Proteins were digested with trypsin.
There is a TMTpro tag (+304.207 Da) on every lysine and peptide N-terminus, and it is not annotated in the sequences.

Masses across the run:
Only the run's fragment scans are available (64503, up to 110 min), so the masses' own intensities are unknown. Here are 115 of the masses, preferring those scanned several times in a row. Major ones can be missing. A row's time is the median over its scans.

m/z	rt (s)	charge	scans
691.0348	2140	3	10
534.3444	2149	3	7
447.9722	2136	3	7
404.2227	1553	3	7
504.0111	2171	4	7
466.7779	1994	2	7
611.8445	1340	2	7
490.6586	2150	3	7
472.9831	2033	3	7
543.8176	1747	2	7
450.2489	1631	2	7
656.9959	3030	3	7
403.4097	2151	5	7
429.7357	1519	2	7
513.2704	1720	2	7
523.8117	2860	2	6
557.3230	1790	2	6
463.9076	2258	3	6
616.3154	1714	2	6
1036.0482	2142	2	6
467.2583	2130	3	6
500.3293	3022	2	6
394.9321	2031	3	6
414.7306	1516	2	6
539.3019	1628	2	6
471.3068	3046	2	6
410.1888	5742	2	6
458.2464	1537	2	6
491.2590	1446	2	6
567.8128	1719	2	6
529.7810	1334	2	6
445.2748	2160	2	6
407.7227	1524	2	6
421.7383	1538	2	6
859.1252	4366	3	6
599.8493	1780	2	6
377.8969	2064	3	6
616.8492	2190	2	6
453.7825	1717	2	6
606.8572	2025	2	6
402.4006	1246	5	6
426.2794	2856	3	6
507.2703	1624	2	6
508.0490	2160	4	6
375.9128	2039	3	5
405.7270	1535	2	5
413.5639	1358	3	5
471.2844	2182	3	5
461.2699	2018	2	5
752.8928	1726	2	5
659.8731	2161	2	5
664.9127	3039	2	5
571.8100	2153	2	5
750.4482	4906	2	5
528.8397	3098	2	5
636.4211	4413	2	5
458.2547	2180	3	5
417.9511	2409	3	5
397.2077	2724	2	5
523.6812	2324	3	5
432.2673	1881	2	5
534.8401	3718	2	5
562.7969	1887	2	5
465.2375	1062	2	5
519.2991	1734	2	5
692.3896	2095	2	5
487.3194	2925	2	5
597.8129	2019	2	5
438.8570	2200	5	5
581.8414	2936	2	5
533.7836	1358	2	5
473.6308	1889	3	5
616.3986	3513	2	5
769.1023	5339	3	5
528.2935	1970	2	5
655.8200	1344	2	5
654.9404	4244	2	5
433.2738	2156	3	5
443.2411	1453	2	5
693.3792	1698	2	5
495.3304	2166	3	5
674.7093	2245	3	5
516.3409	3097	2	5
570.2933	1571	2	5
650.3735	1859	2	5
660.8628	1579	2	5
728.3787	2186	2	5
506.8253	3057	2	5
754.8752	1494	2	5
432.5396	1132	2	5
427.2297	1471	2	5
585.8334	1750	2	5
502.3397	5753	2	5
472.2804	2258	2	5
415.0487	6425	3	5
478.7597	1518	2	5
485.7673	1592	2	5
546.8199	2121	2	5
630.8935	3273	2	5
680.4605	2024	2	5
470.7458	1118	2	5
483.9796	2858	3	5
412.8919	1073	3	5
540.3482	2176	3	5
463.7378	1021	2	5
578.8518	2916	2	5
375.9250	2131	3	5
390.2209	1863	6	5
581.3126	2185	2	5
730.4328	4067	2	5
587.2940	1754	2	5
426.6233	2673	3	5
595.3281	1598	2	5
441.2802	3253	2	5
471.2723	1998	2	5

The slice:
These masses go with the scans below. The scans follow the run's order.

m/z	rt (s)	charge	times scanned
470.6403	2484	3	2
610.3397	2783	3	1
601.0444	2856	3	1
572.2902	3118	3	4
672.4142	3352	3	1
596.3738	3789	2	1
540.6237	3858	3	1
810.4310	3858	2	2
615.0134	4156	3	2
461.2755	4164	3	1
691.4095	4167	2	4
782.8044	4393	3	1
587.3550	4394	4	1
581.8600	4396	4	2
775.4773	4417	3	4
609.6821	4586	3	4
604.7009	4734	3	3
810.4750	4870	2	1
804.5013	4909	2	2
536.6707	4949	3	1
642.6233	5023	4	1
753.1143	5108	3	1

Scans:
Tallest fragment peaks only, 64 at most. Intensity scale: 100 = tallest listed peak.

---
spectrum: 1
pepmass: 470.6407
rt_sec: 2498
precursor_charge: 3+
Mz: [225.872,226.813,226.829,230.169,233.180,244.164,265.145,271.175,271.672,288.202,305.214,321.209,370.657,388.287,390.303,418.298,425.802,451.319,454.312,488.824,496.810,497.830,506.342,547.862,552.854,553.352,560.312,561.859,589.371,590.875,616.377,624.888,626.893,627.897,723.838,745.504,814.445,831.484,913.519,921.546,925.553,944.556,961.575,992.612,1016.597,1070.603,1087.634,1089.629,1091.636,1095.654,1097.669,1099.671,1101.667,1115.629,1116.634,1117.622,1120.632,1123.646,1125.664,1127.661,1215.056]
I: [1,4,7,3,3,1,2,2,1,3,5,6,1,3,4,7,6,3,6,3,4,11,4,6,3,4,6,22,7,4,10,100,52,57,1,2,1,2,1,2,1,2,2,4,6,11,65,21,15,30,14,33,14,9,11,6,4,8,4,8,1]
Fragment annotation: 288.202 = y2 +IR | 560.312 = y5 +GSQ | 992.612 = y6 +K | 496.810 = y6 2+ | 418.298 = b1 +I | 425.802 = b2 2+ +K | 454.312 = b3 2+ +G | 497.830 = b4 2+ +S | 561.859 = b5 2+ +Q | 271.175 = y2-NH3 | 488.824 = b4-H2O 2+ | 552.854 = b5-H2O 2+ | 390.303 = a1 | 305.214 = intact tag | 553.352 = b5-H2O 2+ 13C
Possible sequences:
- IKGSQIR - 0.55

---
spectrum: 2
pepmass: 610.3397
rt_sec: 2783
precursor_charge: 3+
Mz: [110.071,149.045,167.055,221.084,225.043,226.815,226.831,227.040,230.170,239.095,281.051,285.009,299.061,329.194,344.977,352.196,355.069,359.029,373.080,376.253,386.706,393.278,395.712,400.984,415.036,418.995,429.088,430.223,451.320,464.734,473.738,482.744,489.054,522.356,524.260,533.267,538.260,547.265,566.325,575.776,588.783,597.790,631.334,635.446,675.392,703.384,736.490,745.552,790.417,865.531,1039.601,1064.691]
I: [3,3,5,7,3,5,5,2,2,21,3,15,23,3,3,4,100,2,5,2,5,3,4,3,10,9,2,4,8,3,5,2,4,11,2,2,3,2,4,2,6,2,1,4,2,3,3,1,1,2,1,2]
Fragment annotation: 451.320 = y1 +K | 522.356 = y2 +A | 635.446 = y3 +I | 736.490 = y4 +T | 865.531 = y5 +E | 1039.601 = y7 +SS | 376.253 = b1 +A | 566.325 = b2 +W[+3.9949] | 703.384 = b3 +H | 352.196 = b3 2+ | 790.417 = b4 +S | 395.712 = b4 2+ | 482.744 = b6 2+ +SS | 547.265 = b7 2+ +E | 597.790 = b8 2+ +T | 386.706 = b4-H2O 2+ | 430.223 = b5-H2O 2+ | 473.738 = b6-H2O 2+ | 538.260 = b7-H2O 2+ | 588.783 = b8-H2O 2+ | 675.392 = a3 | 110.071 = immonium H
Possible sequences:
- AW[+3.9949]HSSSETIAK - 0.90

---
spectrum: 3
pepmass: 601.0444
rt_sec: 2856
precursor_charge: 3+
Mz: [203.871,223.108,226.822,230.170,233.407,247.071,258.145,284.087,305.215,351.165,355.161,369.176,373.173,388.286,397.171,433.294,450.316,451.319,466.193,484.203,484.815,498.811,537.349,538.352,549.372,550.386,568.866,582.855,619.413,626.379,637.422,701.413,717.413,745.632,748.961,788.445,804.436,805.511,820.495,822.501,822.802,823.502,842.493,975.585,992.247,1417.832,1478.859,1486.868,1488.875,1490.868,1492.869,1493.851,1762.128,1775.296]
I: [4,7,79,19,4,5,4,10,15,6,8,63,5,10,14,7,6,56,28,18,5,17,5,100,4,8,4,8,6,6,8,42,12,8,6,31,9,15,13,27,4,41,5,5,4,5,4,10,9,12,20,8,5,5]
Fragment annotation: 451.319 = y1 +K | 550.386 = y2 +V | 637.422 = y3 +S | 805.511 = y5 +PA | 433.294 = b2 2+ +QK | 498.811 = b3 2+ +M | 582.855 = b5 2+ +PA | 626.379 = b6 2+ +S | 619.413 = y3-H2O | 305.215 = intact tag
Possible sequences:
- QKMPASVK - 0.99

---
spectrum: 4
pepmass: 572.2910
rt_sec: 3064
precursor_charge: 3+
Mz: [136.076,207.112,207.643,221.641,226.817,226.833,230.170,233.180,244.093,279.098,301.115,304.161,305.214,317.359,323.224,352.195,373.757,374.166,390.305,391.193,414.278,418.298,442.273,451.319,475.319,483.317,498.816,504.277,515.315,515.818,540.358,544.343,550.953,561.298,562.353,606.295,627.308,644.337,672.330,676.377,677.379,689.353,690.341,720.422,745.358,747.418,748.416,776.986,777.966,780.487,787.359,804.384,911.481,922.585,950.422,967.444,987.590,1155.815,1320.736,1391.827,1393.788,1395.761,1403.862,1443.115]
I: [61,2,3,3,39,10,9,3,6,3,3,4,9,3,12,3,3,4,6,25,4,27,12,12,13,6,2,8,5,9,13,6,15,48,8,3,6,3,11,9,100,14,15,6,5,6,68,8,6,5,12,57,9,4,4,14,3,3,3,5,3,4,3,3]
Fragment annotation: 304.161 = y2 +ER | 391.193 = y3 +S | 504.277 = y4 +L | 561.298 = y5 +G | 690.341 = y6 +Q[+0.9840] | 804.384 = y7 +N | 967.444 = y8 +Y | 418.298 = b1 +I | 475.319 = b2 +G | 562.353 = b3 +S | 677.379 = b4 +D | 748.416 = b5 +A | 911.481 = b6 +Y | 374.166 = y3-NH3 | 672.330 = y6-H2O | 787.359 = y7-NH3 | 950.422 = y8-NH3 | 544.343 = b3-H2O | 390.305 = a1 | 720.422 = a5 | 244.093 = int(NQ[+0.9840]) | 301.115 = int(NQ[+0.9840]G) | 136.076 = immonium Y | 305.214 = intact tag
Possible sequences:
- IGSDAYNQ[+0.9840]GLSER - 0.80
- IGSDAYN[+0.9840]QGLSER - 0.15
Localization is not certain.

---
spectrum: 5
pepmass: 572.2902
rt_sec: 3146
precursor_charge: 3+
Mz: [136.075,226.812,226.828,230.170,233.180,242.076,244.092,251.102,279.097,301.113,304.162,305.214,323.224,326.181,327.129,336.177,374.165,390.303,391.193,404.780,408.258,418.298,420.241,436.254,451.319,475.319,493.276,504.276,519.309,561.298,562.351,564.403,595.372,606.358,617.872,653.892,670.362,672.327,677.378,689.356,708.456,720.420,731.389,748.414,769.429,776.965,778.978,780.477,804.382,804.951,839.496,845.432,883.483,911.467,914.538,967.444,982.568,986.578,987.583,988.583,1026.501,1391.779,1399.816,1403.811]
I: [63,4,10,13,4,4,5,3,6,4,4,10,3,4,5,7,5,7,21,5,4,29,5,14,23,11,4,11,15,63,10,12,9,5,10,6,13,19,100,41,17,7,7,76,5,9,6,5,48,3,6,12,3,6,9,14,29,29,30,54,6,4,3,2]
Fragment annotation: 304.162 = y2 +ER | 391.193 = y3 +S | 504.276 = y4 +L | 561.298 = y5 +G | 689.356 = y6 +Q | 804.382 = y7 +N[+0.9840] | 967.444 = y8 +Y | 418.298 = b1 +I | 475.319 = b2 +G | 562.351 = b3 +S | 677.378 = b4 +D | 748.414 = b5 +A | 1026.501 = b7 +YN[+0.9840] | 374.165 = y3-NH3 | 672.327 = y6-NH3 | 336.177 = y6-H2O 2+ | 390.303 = a1 | 720.420 = a5 | 244.092 = int(N[+0.9840]Q) | 251.102 = int(YN[+0.9840]-CO) | 279.097 = int(YN[+0.9840]) | 301.113 = int(N[+0.9840]QG) | 136.075 = immonium Y | 305.214 = intact tag
Possible sequences:
- IGSDAYN[+0.9840]QGLSER - 0.99

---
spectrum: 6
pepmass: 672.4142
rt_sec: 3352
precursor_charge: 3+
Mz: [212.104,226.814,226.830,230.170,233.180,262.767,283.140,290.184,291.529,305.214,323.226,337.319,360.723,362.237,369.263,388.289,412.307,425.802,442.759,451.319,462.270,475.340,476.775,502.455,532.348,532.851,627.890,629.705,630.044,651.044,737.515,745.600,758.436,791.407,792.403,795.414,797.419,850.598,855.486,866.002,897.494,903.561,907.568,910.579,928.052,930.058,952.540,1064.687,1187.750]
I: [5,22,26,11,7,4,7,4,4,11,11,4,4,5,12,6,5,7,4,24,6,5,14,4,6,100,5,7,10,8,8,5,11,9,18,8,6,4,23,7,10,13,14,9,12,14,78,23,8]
Fragment annotation: -
Possible sequences: not identified

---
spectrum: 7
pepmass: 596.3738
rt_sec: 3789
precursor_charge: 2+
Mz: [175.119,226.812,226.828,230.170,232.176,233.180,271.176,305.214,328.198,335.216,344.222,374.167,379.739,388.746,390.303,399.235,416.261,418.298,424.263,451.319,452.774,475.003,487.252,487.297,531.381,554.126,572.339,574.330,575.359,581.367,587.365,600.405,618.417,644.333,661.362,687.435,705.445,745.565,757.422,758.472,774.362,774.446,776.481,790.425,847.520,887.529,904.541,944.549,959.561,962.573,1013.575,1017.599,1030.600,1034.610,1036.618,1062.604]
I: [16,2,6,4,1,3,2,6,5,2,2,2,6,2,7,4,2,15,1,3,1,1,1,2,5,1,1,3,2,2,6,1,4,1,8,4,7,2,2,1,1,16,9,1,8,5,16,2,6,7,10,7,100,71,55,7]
Fragment annotation: 175.119 = y1 +R | 416.261 = y4 +AGI | 487.297 = y5 +A | 574.330 = y6 +S | 661.362 = y7 +S | 774.446 = y8 +L | 418.298 = b1 +L | 531.381 = b2 +L | 618.417 = b3 +S | 705.445 = b4 +S | 776.481 = b5 +A | 847.520 = b6 +A | 904.541 = b7 +G | 271.176 = y2-NH3 | 328.198 = y3-NH3 | 399.235 = y4-NH3 | 644.333 = y7-NH3 | 757.422 = y8-NH3 | 600.405 = b3-H2O | 687.435 = b4-H2O | 758.472 = b5-H2O | 390.303 = a1 | 587.365 = parent-H2O 2+ | 305.214 = intact tag
Possible sequences:
- LLSSAAGIR - 0.99

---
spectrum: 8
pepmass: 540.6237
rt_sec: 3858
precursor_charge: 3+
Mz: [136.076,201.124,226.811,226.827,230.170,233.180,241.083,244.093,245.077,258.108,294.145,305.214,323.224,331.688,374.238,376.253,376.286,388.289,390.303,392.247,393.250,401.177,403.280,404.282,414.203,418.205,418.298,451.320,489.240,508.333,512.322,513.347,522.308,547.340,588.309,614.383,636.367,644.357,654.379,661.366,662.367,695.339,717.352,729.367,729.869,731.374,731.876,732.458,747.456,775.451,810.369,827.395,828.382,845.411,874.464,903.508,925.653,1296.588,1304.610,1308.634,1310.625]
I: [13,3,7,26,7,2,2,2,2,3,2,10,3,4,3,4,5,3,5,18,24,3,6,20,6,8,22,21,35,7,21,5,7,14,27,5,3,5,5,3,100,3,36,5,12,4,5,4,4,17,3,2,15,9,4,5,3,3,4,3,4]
Fragment annotation: 418.205 = y3 +NER | 489.240 = y4 +A | 588.309 = y5 +V | 717.352 = y6 +E | 845.411 = y7 +Q | 418.298 = b1 +I | 547.340 = b2 +E | 662.367 = b3 +D | 775.451 = b4 +L | 903.508 = b5 +Q | 401.177 = y3-NH3 | 827.395 = y7-H2O | 828.382 = y7-NH3 | 414.203 = y7-H2O 2+ | 644.357 = b3-H2O | 390.303 = a1 | 747.456 = a4 | 244.093 = int(NE) | 245.077 = int(ED) | 258.108 = int(QE) | 305.214 = intact tag
Possible sequences:
- IEDLQEVANER - 0.99

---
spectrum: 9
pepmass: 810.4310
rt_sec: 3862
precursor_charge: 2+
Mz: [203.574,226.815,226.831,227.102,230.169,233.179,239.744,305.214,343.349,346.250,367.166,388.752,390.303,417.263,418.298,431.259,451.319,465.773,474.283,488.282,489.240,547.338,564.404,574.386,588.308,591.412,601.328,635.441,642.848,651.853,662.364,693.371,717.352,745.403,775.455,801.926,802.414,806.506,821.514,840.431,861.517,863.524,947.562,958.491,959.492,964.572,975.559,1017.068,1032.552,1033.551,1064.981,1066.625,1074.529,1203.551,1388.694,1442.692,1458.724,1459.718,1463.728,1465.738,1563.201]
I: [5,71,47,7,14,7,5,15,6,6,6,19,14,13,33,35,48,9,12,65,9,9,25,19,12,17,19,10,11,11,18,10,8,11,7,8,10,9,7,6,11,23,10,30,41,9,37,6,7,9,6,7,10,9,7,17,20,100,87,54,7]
Same neutral mass as scan 8, in a different charge state and at about the same time. Shared peaks include scan 8's b1, b2, b3, b4, y4, y5 and y6.
Fragment annotation: 489.240 = y4 | 588.308 = y5 +V | 717.352 = y6 +E | 958.491 = y8 +LQ | 418.298 = b1 +I | 547.338 = b2 +E | 662.364 = b3 +D | 775.455 = b4 +L | 1032.552 = b6 +QE | 390.303 = a1 | 801.926 = parent-NH3 2+ | 305.214 = intact tag | 1033.551 = b6 13C
Possible sequences:
- IEDLQEVANER - 0.90

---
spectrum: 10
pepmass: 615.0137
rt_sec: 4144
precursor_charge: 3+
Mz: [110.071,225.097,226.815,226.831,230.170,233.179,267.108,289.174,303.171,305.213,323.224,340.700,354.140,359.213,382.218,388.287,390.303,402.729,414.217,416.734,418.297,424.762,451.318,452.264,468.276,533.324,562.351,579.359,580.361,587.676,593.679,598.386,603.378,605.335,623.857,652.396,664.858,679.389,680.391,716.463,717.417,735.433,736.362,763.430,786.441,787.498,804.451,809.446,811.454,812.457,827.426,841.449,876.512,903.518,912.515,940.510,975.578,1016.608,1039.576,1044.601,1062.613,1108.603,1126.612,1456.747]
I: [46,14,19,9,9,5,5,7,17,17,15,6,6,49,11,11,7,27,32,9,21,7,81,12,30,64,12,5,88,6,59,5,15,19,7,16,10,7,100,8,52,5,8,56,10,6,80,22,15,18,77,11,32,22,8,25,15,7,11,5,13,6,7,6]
Fragment annotation: 451.318 = y1 +K | 580.361 = y2 +E | 717.417 = y3 +H | 359.213 = y3 2+ | 804.451 = y4 +S | 402.729 = y4 2+ | 903.518 = y5 +V | 452.264 = y5 2+ | 1016.608 = y6 +I | 418.297 = b1 +L | 533.324 = b2 +D | 680.391 = b3 +F | 827.426 = b4 +M[+15.9949] | 940.510 = b5 +I | 1039.576 = b6 +V | 1126.612 = b7 +S | 562.351 = y2-H2O | 786.441 = y4-H2O | 763.430 = b4-CH4SO | 876.512 = b5-CH4SO | 975.578 = b6-CH4SO | 1062.613 = b7-CH4SO | 1108.603 = b7-H2O | 390.303 = a1 | 652.396 = a3 | 912.515 = a5 | 593.679 = parent-CH4SO 3+ | 225.097 = int(SH) | 267.108 = int(HE) | 354.140 = int(SHE) | 110.071 = immonium H | 305.213 = intact tag
Possible sequences:
- LDFM[+15.9949]IVSHEK - 0.99

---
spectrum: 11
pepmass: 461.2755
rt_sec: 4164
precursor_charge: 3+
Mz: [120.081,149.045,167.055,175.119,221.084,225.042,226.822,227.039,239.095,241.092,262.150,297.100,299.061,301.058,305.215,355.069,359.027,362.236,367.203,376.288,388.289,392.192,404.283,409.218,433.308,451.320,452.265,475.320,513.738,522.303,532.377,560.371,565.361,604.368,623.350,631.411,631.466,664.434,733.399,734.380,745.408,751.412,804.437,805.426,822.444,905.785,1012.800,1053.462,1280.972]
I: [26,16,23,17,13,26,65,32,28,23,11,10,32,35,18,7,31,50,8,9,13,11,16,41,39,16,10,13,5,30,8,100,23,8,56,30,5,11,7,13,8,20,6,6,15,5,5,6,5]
Fragment annotation: 175.119 = y1 +R | 262.150 = y2 +S | 409.218 = y3 +F | 522.303 = y4 +L | 623.350 = y5 +T | 751.412 = y6 +Q | 822.444 = y7 +A | 362.236 = b1 +G | 560.371 = b3 +VV | 631.411 = b4 +A | 392.192 = y3-NH3 | 733.399 = y6-H2O | 734.380 = y6-NH3 | 367.203 = y6-H2O 2+ | 804.437 = y7-H2O | 805.426 = y7-NH3 | 433.308 = a2 | 532.377 = a3 | 120.081 = immonium F | 305.215 = intact tag
Possible sequences:
- GVVAQTLFSR - 0.99

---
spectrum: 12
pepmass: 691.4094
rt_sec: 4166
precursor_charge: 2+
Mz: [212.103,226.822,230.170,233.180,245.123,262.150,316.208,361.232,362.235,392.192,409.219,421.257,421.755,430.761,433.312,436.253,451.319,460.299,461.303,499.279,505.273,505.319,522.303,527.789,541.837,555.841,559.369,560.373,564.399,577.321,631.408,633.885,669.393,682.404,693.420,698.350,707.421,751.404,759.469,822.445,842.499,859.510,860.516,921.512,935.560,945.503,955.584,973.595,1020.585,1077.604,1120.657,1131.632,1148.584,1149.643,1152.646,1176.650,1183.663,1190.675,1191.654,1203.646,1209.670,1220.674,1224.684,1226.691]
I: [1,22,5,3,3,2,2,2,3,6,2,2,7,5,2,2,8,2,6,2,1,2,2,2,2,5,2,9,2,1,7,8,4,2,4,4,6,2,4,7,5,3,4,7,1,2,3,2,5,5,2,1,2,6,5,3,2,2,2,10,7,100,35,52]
Same neutral mass as scan 11, at another charge and at about the same time. Shared peaks include that scan's b1, b3, b4, y2, y3, y4, y6 and y7.
Fragment annotation: 262.150 = y2 +SR | 409.219 = y3 +F | 522.303 = y4 +L | 751.404 = y6 +QT | 822.445 = y7 +A | 921.512 = y8 +V | 1020.585 = y9 +V | 362.235 = b1 +G | 461.303 = b2 +V | 560.373 = b3 +V | 631.408 = b4 +A | 759.469 = b5 +Q | 860.516 = b6 +T | 973.595 = b7 +L | 1120.657 = b8 +F | 245.123 = y2-NH3 | 392.192 = y3-NH3 | 505.273 = y4-NH3 | 842.499 = b6-H2O | 955.584 = b7-H2O | 1190.675 = b9-NH3 | 433.312 = a2 | 682.404 = parent-H2O 2+
Possible sequences:
- GVVAQTLFSR - 0.99

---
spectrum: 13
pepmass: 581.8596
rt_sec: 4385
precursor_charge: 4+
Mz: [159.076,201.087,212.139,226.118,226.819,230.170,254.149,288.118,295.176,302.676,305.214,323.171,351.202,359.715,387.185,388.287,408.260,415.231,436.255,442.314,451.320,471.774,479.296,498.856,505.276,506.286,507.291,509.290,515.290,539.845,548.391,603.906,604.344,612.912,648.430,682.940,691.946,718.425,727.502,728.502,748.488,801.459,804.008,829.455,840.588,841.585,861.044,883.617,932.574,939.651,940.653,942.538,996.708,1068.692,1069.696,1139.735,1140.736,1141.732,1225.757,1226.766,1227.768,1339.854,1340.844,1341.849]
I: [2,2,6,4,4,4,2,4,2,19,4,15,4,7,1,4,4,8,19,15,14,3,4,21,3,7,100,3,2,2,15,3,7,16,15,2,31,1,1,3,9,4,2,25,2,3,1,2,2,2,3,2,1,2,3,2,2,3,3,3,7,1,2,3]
Fragment annotation: 451.320 = y1 +K | 883.617 = y2 +K | 442.314 = y2 2+ | 996.708 = y3 +L | 498.856 = y3 2+ | 548.391 = y4 2+ +V | 612.912 = y5 2+ +E | 648.430 = y6 2+ +A | 691.946 = y7 2+ +S | 748.488 = y8 2+ +I | 861.044 = y10 2+ +PQ | 436.255 = b1 +M | 507.291 = b2 +A | 604.344 = b3 +P | 829.455 = b5 +PQ | 942.538 = b6 +I | 603.906 = y5-H2O 2+ | 682.940 = y7-H2O 2+ | 804.008 = y9-NH3 2+ | 408.260 = a1 | 479.296 = a2 | 801.459 = a5 | 159.076 = int(SA) | 201.087 = int(AE) | 226.118 = int(PQ) | 288.118 = int(SAE) | 323.171 = int(PPQ) | 387.185 = int(SAEV) | 305.214 = intact tag
Possible sequences:
- MAPPQISAEVLKK - 0.99

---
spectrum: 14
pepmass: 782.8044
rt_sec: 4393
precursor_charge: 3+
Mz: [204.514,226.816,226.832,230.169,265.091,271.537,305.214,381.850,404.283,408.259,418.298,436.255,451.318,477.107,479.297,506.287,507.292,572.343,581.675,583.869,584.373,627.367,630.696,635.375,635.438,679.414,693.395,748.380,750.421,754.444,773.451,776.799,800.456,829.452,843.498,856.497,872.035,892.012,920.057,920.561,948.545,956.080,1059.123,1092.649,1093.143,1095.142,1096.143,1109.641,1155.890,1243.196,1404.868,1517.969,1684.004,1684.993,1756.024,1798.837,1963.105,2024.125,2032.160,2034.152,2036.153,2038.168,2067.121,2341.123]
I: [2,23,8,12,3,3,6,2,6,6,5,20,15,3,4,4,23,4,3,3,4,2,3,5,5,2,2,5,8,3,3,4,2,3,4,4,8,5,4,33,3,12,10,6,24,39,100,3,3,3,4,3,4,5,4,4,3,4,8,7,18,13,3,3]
Relative to scan 13, this peptide measures about 21.98 Da heavier. Recurring here: that scan's b1, b2, b5 and y1. Shifted by that mass, divided by the ion's charge: that scan's y10 2+ to 872.035.
Fragment annotation: 451.318 = y1 +K | 1404.868 = y7 | 872.035 = y10 2+ +PQI | 920.561 = y11 2+ +P | 956.080 = y12 2+ +A | 436.255 = b1 +M | 507.292 = b2 +A | 829.452 = b5 +PPQ | 948.545 = b12 2+ | 408.259 = a1 | 479.297 = a2 | 776.799 = parent-H2O 3+ | 305.214 = intact tag
Possible sequences:
- MAPPQISAEVLKK + a sodium ion in place of a proton (+21.982 Da) (site open) - 0.90

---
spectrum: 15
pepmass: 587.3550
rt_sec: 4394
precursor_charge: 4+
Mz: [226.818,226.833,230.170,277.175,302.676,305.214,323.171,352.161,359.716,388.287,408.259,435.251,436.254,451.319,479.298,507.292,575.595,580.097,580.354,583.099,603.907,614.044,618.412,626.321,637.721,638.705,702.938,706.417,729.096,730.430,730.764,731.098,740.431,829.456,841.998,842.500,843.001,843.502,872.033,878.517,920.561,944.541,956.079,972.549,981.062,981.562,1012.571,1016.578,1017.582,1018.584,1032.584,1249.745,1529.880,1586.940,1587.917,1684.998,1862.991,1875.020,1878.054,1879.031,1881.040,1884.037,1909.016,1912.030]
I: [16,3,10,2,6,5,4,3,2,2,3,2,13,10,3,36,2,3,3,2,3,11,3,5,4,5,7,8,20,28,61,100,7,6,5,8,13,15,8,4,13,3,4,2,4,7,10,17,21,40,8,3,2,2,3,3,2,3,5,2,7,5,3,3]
The same neutral mass as scan 14, at another charge and at about the same time. Shared peaks include that scan's b1, b2, b5, y1, y10 2+, y11 2+ and y12 2+.
Fragment annotation: 451.319 = y1 +K | 702.938 = y7 2+ | 872.033 = y10 2+ +PQI | 920.561 = y11 2+ +P | 614.044 = y11 3+ | 956.079 = y12 2+ +A | 637.721 = y12 3+ | 436.254 = b1 +M | 507.292 = b2 +A | 829.456 = b5 +PPQ | 408.259 = a1 | 479.298 = a2 | 583.099 = parent-NH3 4+ | 323.171 = int(PPQ) | 305.214 = intact tag
Possible sequences:
- MAPPQISAEVLKK with a sodium ion in place of a proton (+21.982 Da); the site is not settled - 0.90

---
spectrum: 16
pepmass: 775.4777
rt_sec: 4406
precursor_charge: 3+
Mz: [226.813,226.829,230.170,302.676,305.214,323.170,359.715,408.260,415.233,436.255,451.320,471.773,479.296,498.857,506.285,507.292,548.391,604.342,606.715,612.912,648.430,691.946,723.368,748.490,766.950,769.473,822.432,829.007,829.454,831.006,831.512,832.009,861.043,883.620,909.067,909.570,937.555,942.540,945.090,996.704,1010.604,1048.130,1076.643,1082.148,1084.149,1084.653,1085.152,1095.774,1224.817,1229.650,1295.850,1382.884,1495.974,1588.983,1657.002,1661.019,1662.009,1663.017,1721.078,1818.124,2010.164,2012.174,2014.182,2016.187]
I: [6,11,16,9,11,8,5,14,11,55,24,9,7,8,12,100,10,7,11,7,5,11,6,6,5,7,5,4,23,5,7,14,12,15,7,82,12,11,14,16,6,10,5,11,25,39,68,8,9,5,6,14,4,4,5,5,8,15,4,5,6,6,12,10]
The same neutral mass as scan 13, in a different charge state and at about the same time. Recurring here: that scan's y3, y3 2+, y4 2+, y5 2+, y6 2+, y7 2+, y8 2+ and y10 2+.
Fragment annotation: 451.320 = y1 +K | 883.620 = y2 +K | 996.704 = y3 +L | 498.857 = y3 2+ | 1095.774 = y4 +V | 548.391 = y4 2+ | 1224.817 = y5 +E | 612.912 = y5 2+ | 1295.850 = y6 +A | 648.430 = y6 2+ | 1382.884 = y7 +S | 691.946 = y7 2+ | 1495.974 = y8 +I | 748.490 = y8 2+ | 1721.078 = y10 +PQ | 861.043 = y10 2+ | 1818.124 = y11 +P | 909.570 = y11 2+ | 606.715 = y11 3+ | 945.090 = y12 2+ +A | 436.255 = b1 +M | 507.292 = b2 +A | 604.342 = b3 +P | 829.454 = b5 +PQ | 942.540 = b6 +I | 1229.650 = b9 +SAE | 937.555 = b12 2+ +VLK | 408.260 = a1 | 479.296 = a2 | 769.473 = parent-H2O 3+ | 323.170 = int(PPQ) | 305.214 = intact tag
Possible sequences:
- MAPPQISAEVLKK - 0.99

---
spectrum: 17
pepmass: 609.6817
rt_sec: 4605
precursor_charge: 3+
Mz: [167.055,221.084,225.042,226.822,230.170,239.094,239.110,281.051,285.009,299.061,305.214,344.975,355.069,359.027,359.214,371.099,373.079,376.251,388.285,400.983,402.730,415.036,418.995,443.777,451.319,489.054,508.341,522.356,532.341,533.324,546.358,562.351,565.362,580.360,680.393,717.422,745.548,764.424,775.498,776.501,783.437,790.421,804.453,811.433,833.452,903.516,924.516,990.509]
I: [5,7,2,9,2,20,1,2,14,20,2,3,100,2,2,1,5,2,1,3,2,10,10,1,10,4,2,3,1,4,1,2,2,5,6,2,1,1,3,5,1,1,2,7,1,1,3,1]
Against scan 10, the neutral mass is about 16.00 Da lighter. Shared peaks include that scan's b3, y1, y2, y3, y3 2+, y4, y4 2+ and y5. Shifted by that mass: that scan's b4 to 811.433, b5 to 924.516.
Fragment annotation: 451.319 = y1 +K | 580.360 = y2 +E | 717.422 = y3 +H | 359.214 = y3 2+ | 804.453 = y4 +S | 402.730 = y4 2+ | 903.516 = y5 +V | 533.324 = b2 +LD | 680.393 = b3 +F | 811.433 = b4 +M | 924.516 = b5 +I | 562.351 = y2-H2O | 783.437 = a4 | 305.214 = intact tag
Possible sequences:
- LDFMIVSHEK - 0.99

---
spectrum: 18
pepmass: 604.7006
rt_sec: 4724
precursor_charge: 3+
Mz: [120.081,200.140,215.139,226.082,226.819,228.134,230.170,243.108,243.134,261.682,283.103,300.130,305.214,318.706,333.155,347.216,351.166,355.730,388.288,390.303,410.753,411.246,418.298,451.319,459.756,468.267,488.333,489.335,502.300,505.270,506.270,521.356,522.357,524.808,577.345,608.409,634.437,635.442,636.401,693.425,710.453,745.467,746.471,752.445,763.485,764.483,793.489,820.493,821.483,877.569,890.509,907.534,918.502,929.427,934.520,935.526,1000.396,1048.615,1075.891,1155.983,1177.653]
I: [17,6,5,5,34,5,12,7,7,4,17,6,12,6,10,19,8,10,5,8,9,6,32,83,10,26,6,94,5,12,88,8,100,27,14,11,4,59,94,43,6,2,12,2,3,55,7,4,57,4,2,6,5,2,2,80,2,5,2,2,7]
Fragment annotation: 451.319 = y1 +K | 522.357 = y2 +A | 261.682 = y2 2+ | 635.442 = y3 +L | 764.483 = y4 +E | 877.569 = y5 +I | 418.298 = b1 +L | 489.335 = b2 +A | 636.401 = b3 +F | 693.425 = b4 +G | 821.483 = b5 +Q | 935.526 = b6 +N | 1048.615 = b7 +I | 1177.653 = b8 +E | 746.471 = y4-H2O | 918.502 = b6-NH3 | 390.303 = a1 | 608.409 = a3 | 793.489 = a5 | 907.534 = a6 | 200.140 = int(NI-CO) | 215.139 = int(IE-CO) | 228.134 = int(NI) | 243.108 = int(QN) | 243.134 = int(IE) | 300.130 = int(GQN) | 333.155 = int(FGQ) | 120.081 = immonium F | 305.214 = intact tag
Possible sequences:
- LAFGQNIELAK - 0.99

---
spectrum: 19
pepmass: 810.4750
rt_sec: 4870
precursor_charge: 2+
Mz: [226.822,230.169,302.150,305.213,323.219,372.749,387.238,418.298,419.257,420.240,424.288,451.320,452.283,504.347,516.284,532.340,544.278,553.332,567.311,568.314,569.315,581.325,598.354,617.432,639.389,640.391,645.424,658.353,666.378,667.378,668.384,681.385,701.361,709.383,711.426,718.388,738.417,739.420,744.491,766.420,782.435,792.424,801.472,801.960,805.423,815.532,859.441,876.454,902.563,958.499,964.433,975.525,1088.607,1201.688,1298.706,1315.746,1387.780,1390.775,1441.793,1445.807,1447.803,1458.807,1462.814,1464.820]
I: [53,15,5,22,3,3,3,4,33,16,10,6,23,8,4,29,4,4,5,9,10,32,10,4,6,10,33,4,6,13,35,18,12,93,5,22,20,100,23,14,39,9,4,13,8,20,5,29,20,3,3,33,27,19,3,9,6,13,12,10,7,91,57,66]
Fragment annotation: 718.388 = y6 | 805.423 = y7 +S | 876.454 = y8 +A | 975.525 = y9 +V | 1088.607 = y10 +L | 1201.688 = y11 +L | 419.257 = b1 +N | 532.340 = b2 +L | 645.424 = b3 +L | 744.491 = b4 +V | 815.532 = b5 +A | 902.563 = b6 +S | 701.361 = y6-NH3 | 958.499 = y9-NH3 | 504.347 = a2 | 617.432 = a3 | 801.472 = parent-H2O 2+ | 801.960 = parent-NH3 2+ | 302.150 = int(PGF) | 544.278 = int(PGFLE) | 305.213 = intact tag
Possible sequences:
- NLLVASPGFLER - 0.99

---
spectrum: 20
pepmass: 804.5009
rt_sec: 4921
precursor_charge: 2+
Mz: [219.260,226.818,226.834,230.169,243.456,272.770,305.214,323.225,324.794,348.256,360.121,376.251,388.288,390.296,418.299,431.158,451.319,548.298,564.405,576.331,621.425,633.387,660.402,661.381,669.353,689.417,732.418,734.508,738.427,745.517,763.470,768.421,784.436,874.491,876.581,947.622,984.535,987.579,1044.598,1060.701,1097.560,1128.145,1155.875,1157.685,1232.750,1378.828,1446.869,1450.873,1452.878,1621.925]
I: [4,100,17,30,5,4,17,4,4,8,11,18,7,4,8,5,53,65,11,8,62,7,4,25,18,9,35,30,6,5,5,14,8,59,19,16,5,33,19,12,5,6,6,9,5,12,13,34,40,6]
Fragment annotation: 451.319 = y1 +K | 564.405 = y2 +L | 621.425 = y3 +G | 734.508 = y4 +I | 876.581 = y6 +AA | 947.622 = y7 +A | 1060.701 = y8 +I | 1232.750 = y10 +GD | 376.251 = b1 +A | 548.298 = b3 +GD | 661.381 = b4 +I | 732.418 = b5 +A | 874.491 = b7 +AA | 987.579 = b8 +I | 1044.598 = b9 +G | 1157.685 = b10 +L | 348.256 = a1 | 633.387 = a4 | 305.214 = intact tag
Possible sequences:
- AGDIAAAIGLK - 0.99

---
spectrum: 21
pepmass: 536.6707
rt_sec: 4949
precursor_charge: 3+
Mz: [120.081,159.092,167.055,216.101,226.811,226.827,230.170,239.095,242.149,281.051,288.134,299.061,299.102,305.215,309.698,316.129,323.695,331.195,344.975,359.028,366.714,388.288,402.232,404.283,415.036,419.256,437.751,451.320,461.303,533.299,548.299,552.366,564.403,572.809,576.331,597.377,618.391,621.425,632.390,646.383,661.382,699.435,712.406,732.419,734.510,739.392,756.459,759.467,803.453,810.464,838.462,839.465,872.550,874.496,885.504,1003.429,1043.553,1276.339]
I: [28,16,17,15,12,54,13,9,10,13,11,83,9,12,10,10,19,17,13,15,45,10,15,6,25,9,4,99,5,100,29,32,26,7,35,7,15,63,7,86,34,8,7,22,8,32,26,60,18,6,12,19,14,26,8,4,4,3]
The same neutral mass as scan 20, in a different charge state and at about the same time. Shared peaks include that scan's b3, b4, b5, b7, y1, y2, y3 and y4.
Fragment annotation: 451.320 = y1 +K | 564.403 = y2 +L | 621.425 = y3 +G | 734.510 = y4 +I | 548.299 = b3 +AGD | 661.382 = b4 +I | 732.419 = b5 +A | 803.453 = b6 +A | 874.496 = b7 +A | 242.149 = int(AIG) | 305.215 = intact tag
Possible sequences:
- AGDIAAAIGLK - 0.99

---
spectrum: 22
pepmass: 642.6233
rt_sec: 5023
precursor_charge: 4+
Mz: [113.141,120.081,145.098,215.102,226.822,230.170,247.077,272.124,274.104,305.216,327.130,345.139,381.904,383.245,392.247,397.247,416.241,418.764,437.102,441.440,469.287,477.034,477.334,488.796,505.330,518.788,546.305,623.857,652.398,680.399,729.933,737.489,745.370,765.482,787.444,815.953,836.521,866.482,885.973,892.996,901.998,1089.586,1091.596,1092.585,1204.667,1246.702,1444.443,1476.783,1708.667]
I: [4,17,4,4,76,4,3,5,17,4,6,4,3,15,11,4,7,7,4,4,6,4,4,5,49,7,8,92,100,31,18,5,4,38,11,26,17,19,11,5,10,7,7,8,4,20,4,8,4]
Fragment annotation: 397.247 = y4 2+ | 518.788 = y6 2+ +NE | 1246.702 = y8 +PL | 623.857 = y8 2+ | 416.241 = y8 3+ | 680.399 = y9 2+ +L | 729.933 = y10 2+ +V | 787.444 = y11 2+ +D | 815.953 = y12 2+ +G | 866.482 = y13 2+ +T | 901.998 = y14 2+ +A | 392.247 = b1 +S | 505.330 = b2 +L | 652.398 = b3 +F | 765.482 = b4 +L | 836.521 = b5 +A | 892.996 = y14-H2O 2+ | 1091.596 = b8-H2O | 477.334 = a2 | 737.489 = a4 | 215.102 = int(DV) | 272.124 = int(GDV) | 274.104 = int(TGD) | 345.139 = int(ATGD) | 120.081 = immonium F | 305.216 = intact tag
Possible sequences:
- SLFLATGDVLPLNEKGER - 0.99

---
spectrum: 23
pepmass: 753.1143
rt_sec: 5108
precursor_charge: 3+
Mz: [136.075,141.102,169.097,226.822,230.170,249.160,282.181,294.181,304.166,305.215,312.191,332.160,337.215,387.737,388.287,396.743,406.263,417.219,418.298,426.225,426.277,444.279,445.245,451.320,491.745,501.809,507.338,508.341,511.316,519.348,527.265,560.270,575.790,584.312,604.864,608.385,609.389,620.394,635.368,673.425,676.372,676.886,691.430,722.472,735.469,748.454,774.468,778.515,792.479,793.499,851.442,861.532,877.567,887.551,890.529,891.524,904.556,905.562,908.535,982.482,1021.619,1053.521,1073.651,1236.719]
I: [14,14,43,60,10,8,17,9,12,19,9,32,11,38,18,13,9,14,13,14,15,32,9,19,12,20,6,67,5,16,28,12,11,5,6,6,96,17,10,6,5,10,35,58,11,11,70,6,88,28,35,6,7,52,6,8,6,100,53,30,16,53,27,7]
Fragment annotation: 451.320 = y1 +K | 508.341 = y2 +G | 609.389 = y3 +T | 722.472 = y4 +L | 908.535 = y6 +N[+0.9840]A | 1021.619 = y7 +L | 511.316 = y7 2+ | 676.886 = y10 2+ +PAY | 406.263 = b1 +T | 519.348 = b2 +L | 620.394 = b3 +T | 691.430 = b4 +A | 792.479 = b5 +T | 905.562 = b6 +L | 1073.651 = b8 +PA | 1236.719 = b9 +Y | 890.529 = y6-H2O | 673.425 = b4-H2O | 774.468 = b5-H2O | 887.551 = b6-H2O | 877.567 = a6 | 141.102 = int(PA-CO) | 169.097 = int(PA) | 282.181 = int(LPA) | 294.181 = int(TLP-H2O) | 312.191 = int(TLP) | 332.160 = int(PAY) | 445.245 = int(LPAY) | 560.270 = int(PAYLN[+0.9840]) | 136.075 = immonium Y | 305.215 = intact tag
Possible sequences:
- TLTATLPAYLN[+0.9840]ALTGK - 0.99

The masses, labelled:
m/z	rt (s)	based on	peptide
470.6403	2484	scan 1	IKGSQIR (uncertain)
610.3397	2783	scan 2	AW[+3.9949]HSSSETIAK
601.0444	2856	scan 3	QKMPASVK
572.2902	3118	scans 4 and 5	IGSDAYN[+0.9840]QGLSER
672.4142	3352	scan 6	unknown
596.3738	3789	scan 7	LLSSAAGIR
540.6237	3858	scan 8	IEDLQEVANER
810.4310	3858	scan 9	IEDLQEVANER
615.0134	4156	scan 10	LDFM[+15.9949]IVSHEK
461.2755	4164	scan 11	GVVAQTLFSR
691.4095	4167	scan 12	GVVAQTLFSR
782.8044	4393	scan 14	MAPPQISAEVLKK with a sodium ion in place of a proton (+21.982 Da) (unlocalised)
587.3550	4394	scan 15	MAPPQISAEVLKK plus a sodium ion in place of a proton (+21.982 Da), site not determined
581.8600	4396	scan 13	MAPPQISAEVLKK
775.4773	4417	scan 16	MAPPQISAEVLKK
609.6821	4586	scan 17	LDFMIVSHEK
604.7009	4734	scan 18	LAFGQNIELAK
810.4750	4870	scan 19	NLLVASPGFLER
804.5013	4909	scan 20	AGDIAAAIGLK
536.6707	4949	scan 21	AGDIAAAIGLK
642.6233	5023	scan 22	SLFLATGDVLPLNEKGER
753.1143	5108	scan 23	TLTATLPAYLN[+0.9840]ALTGK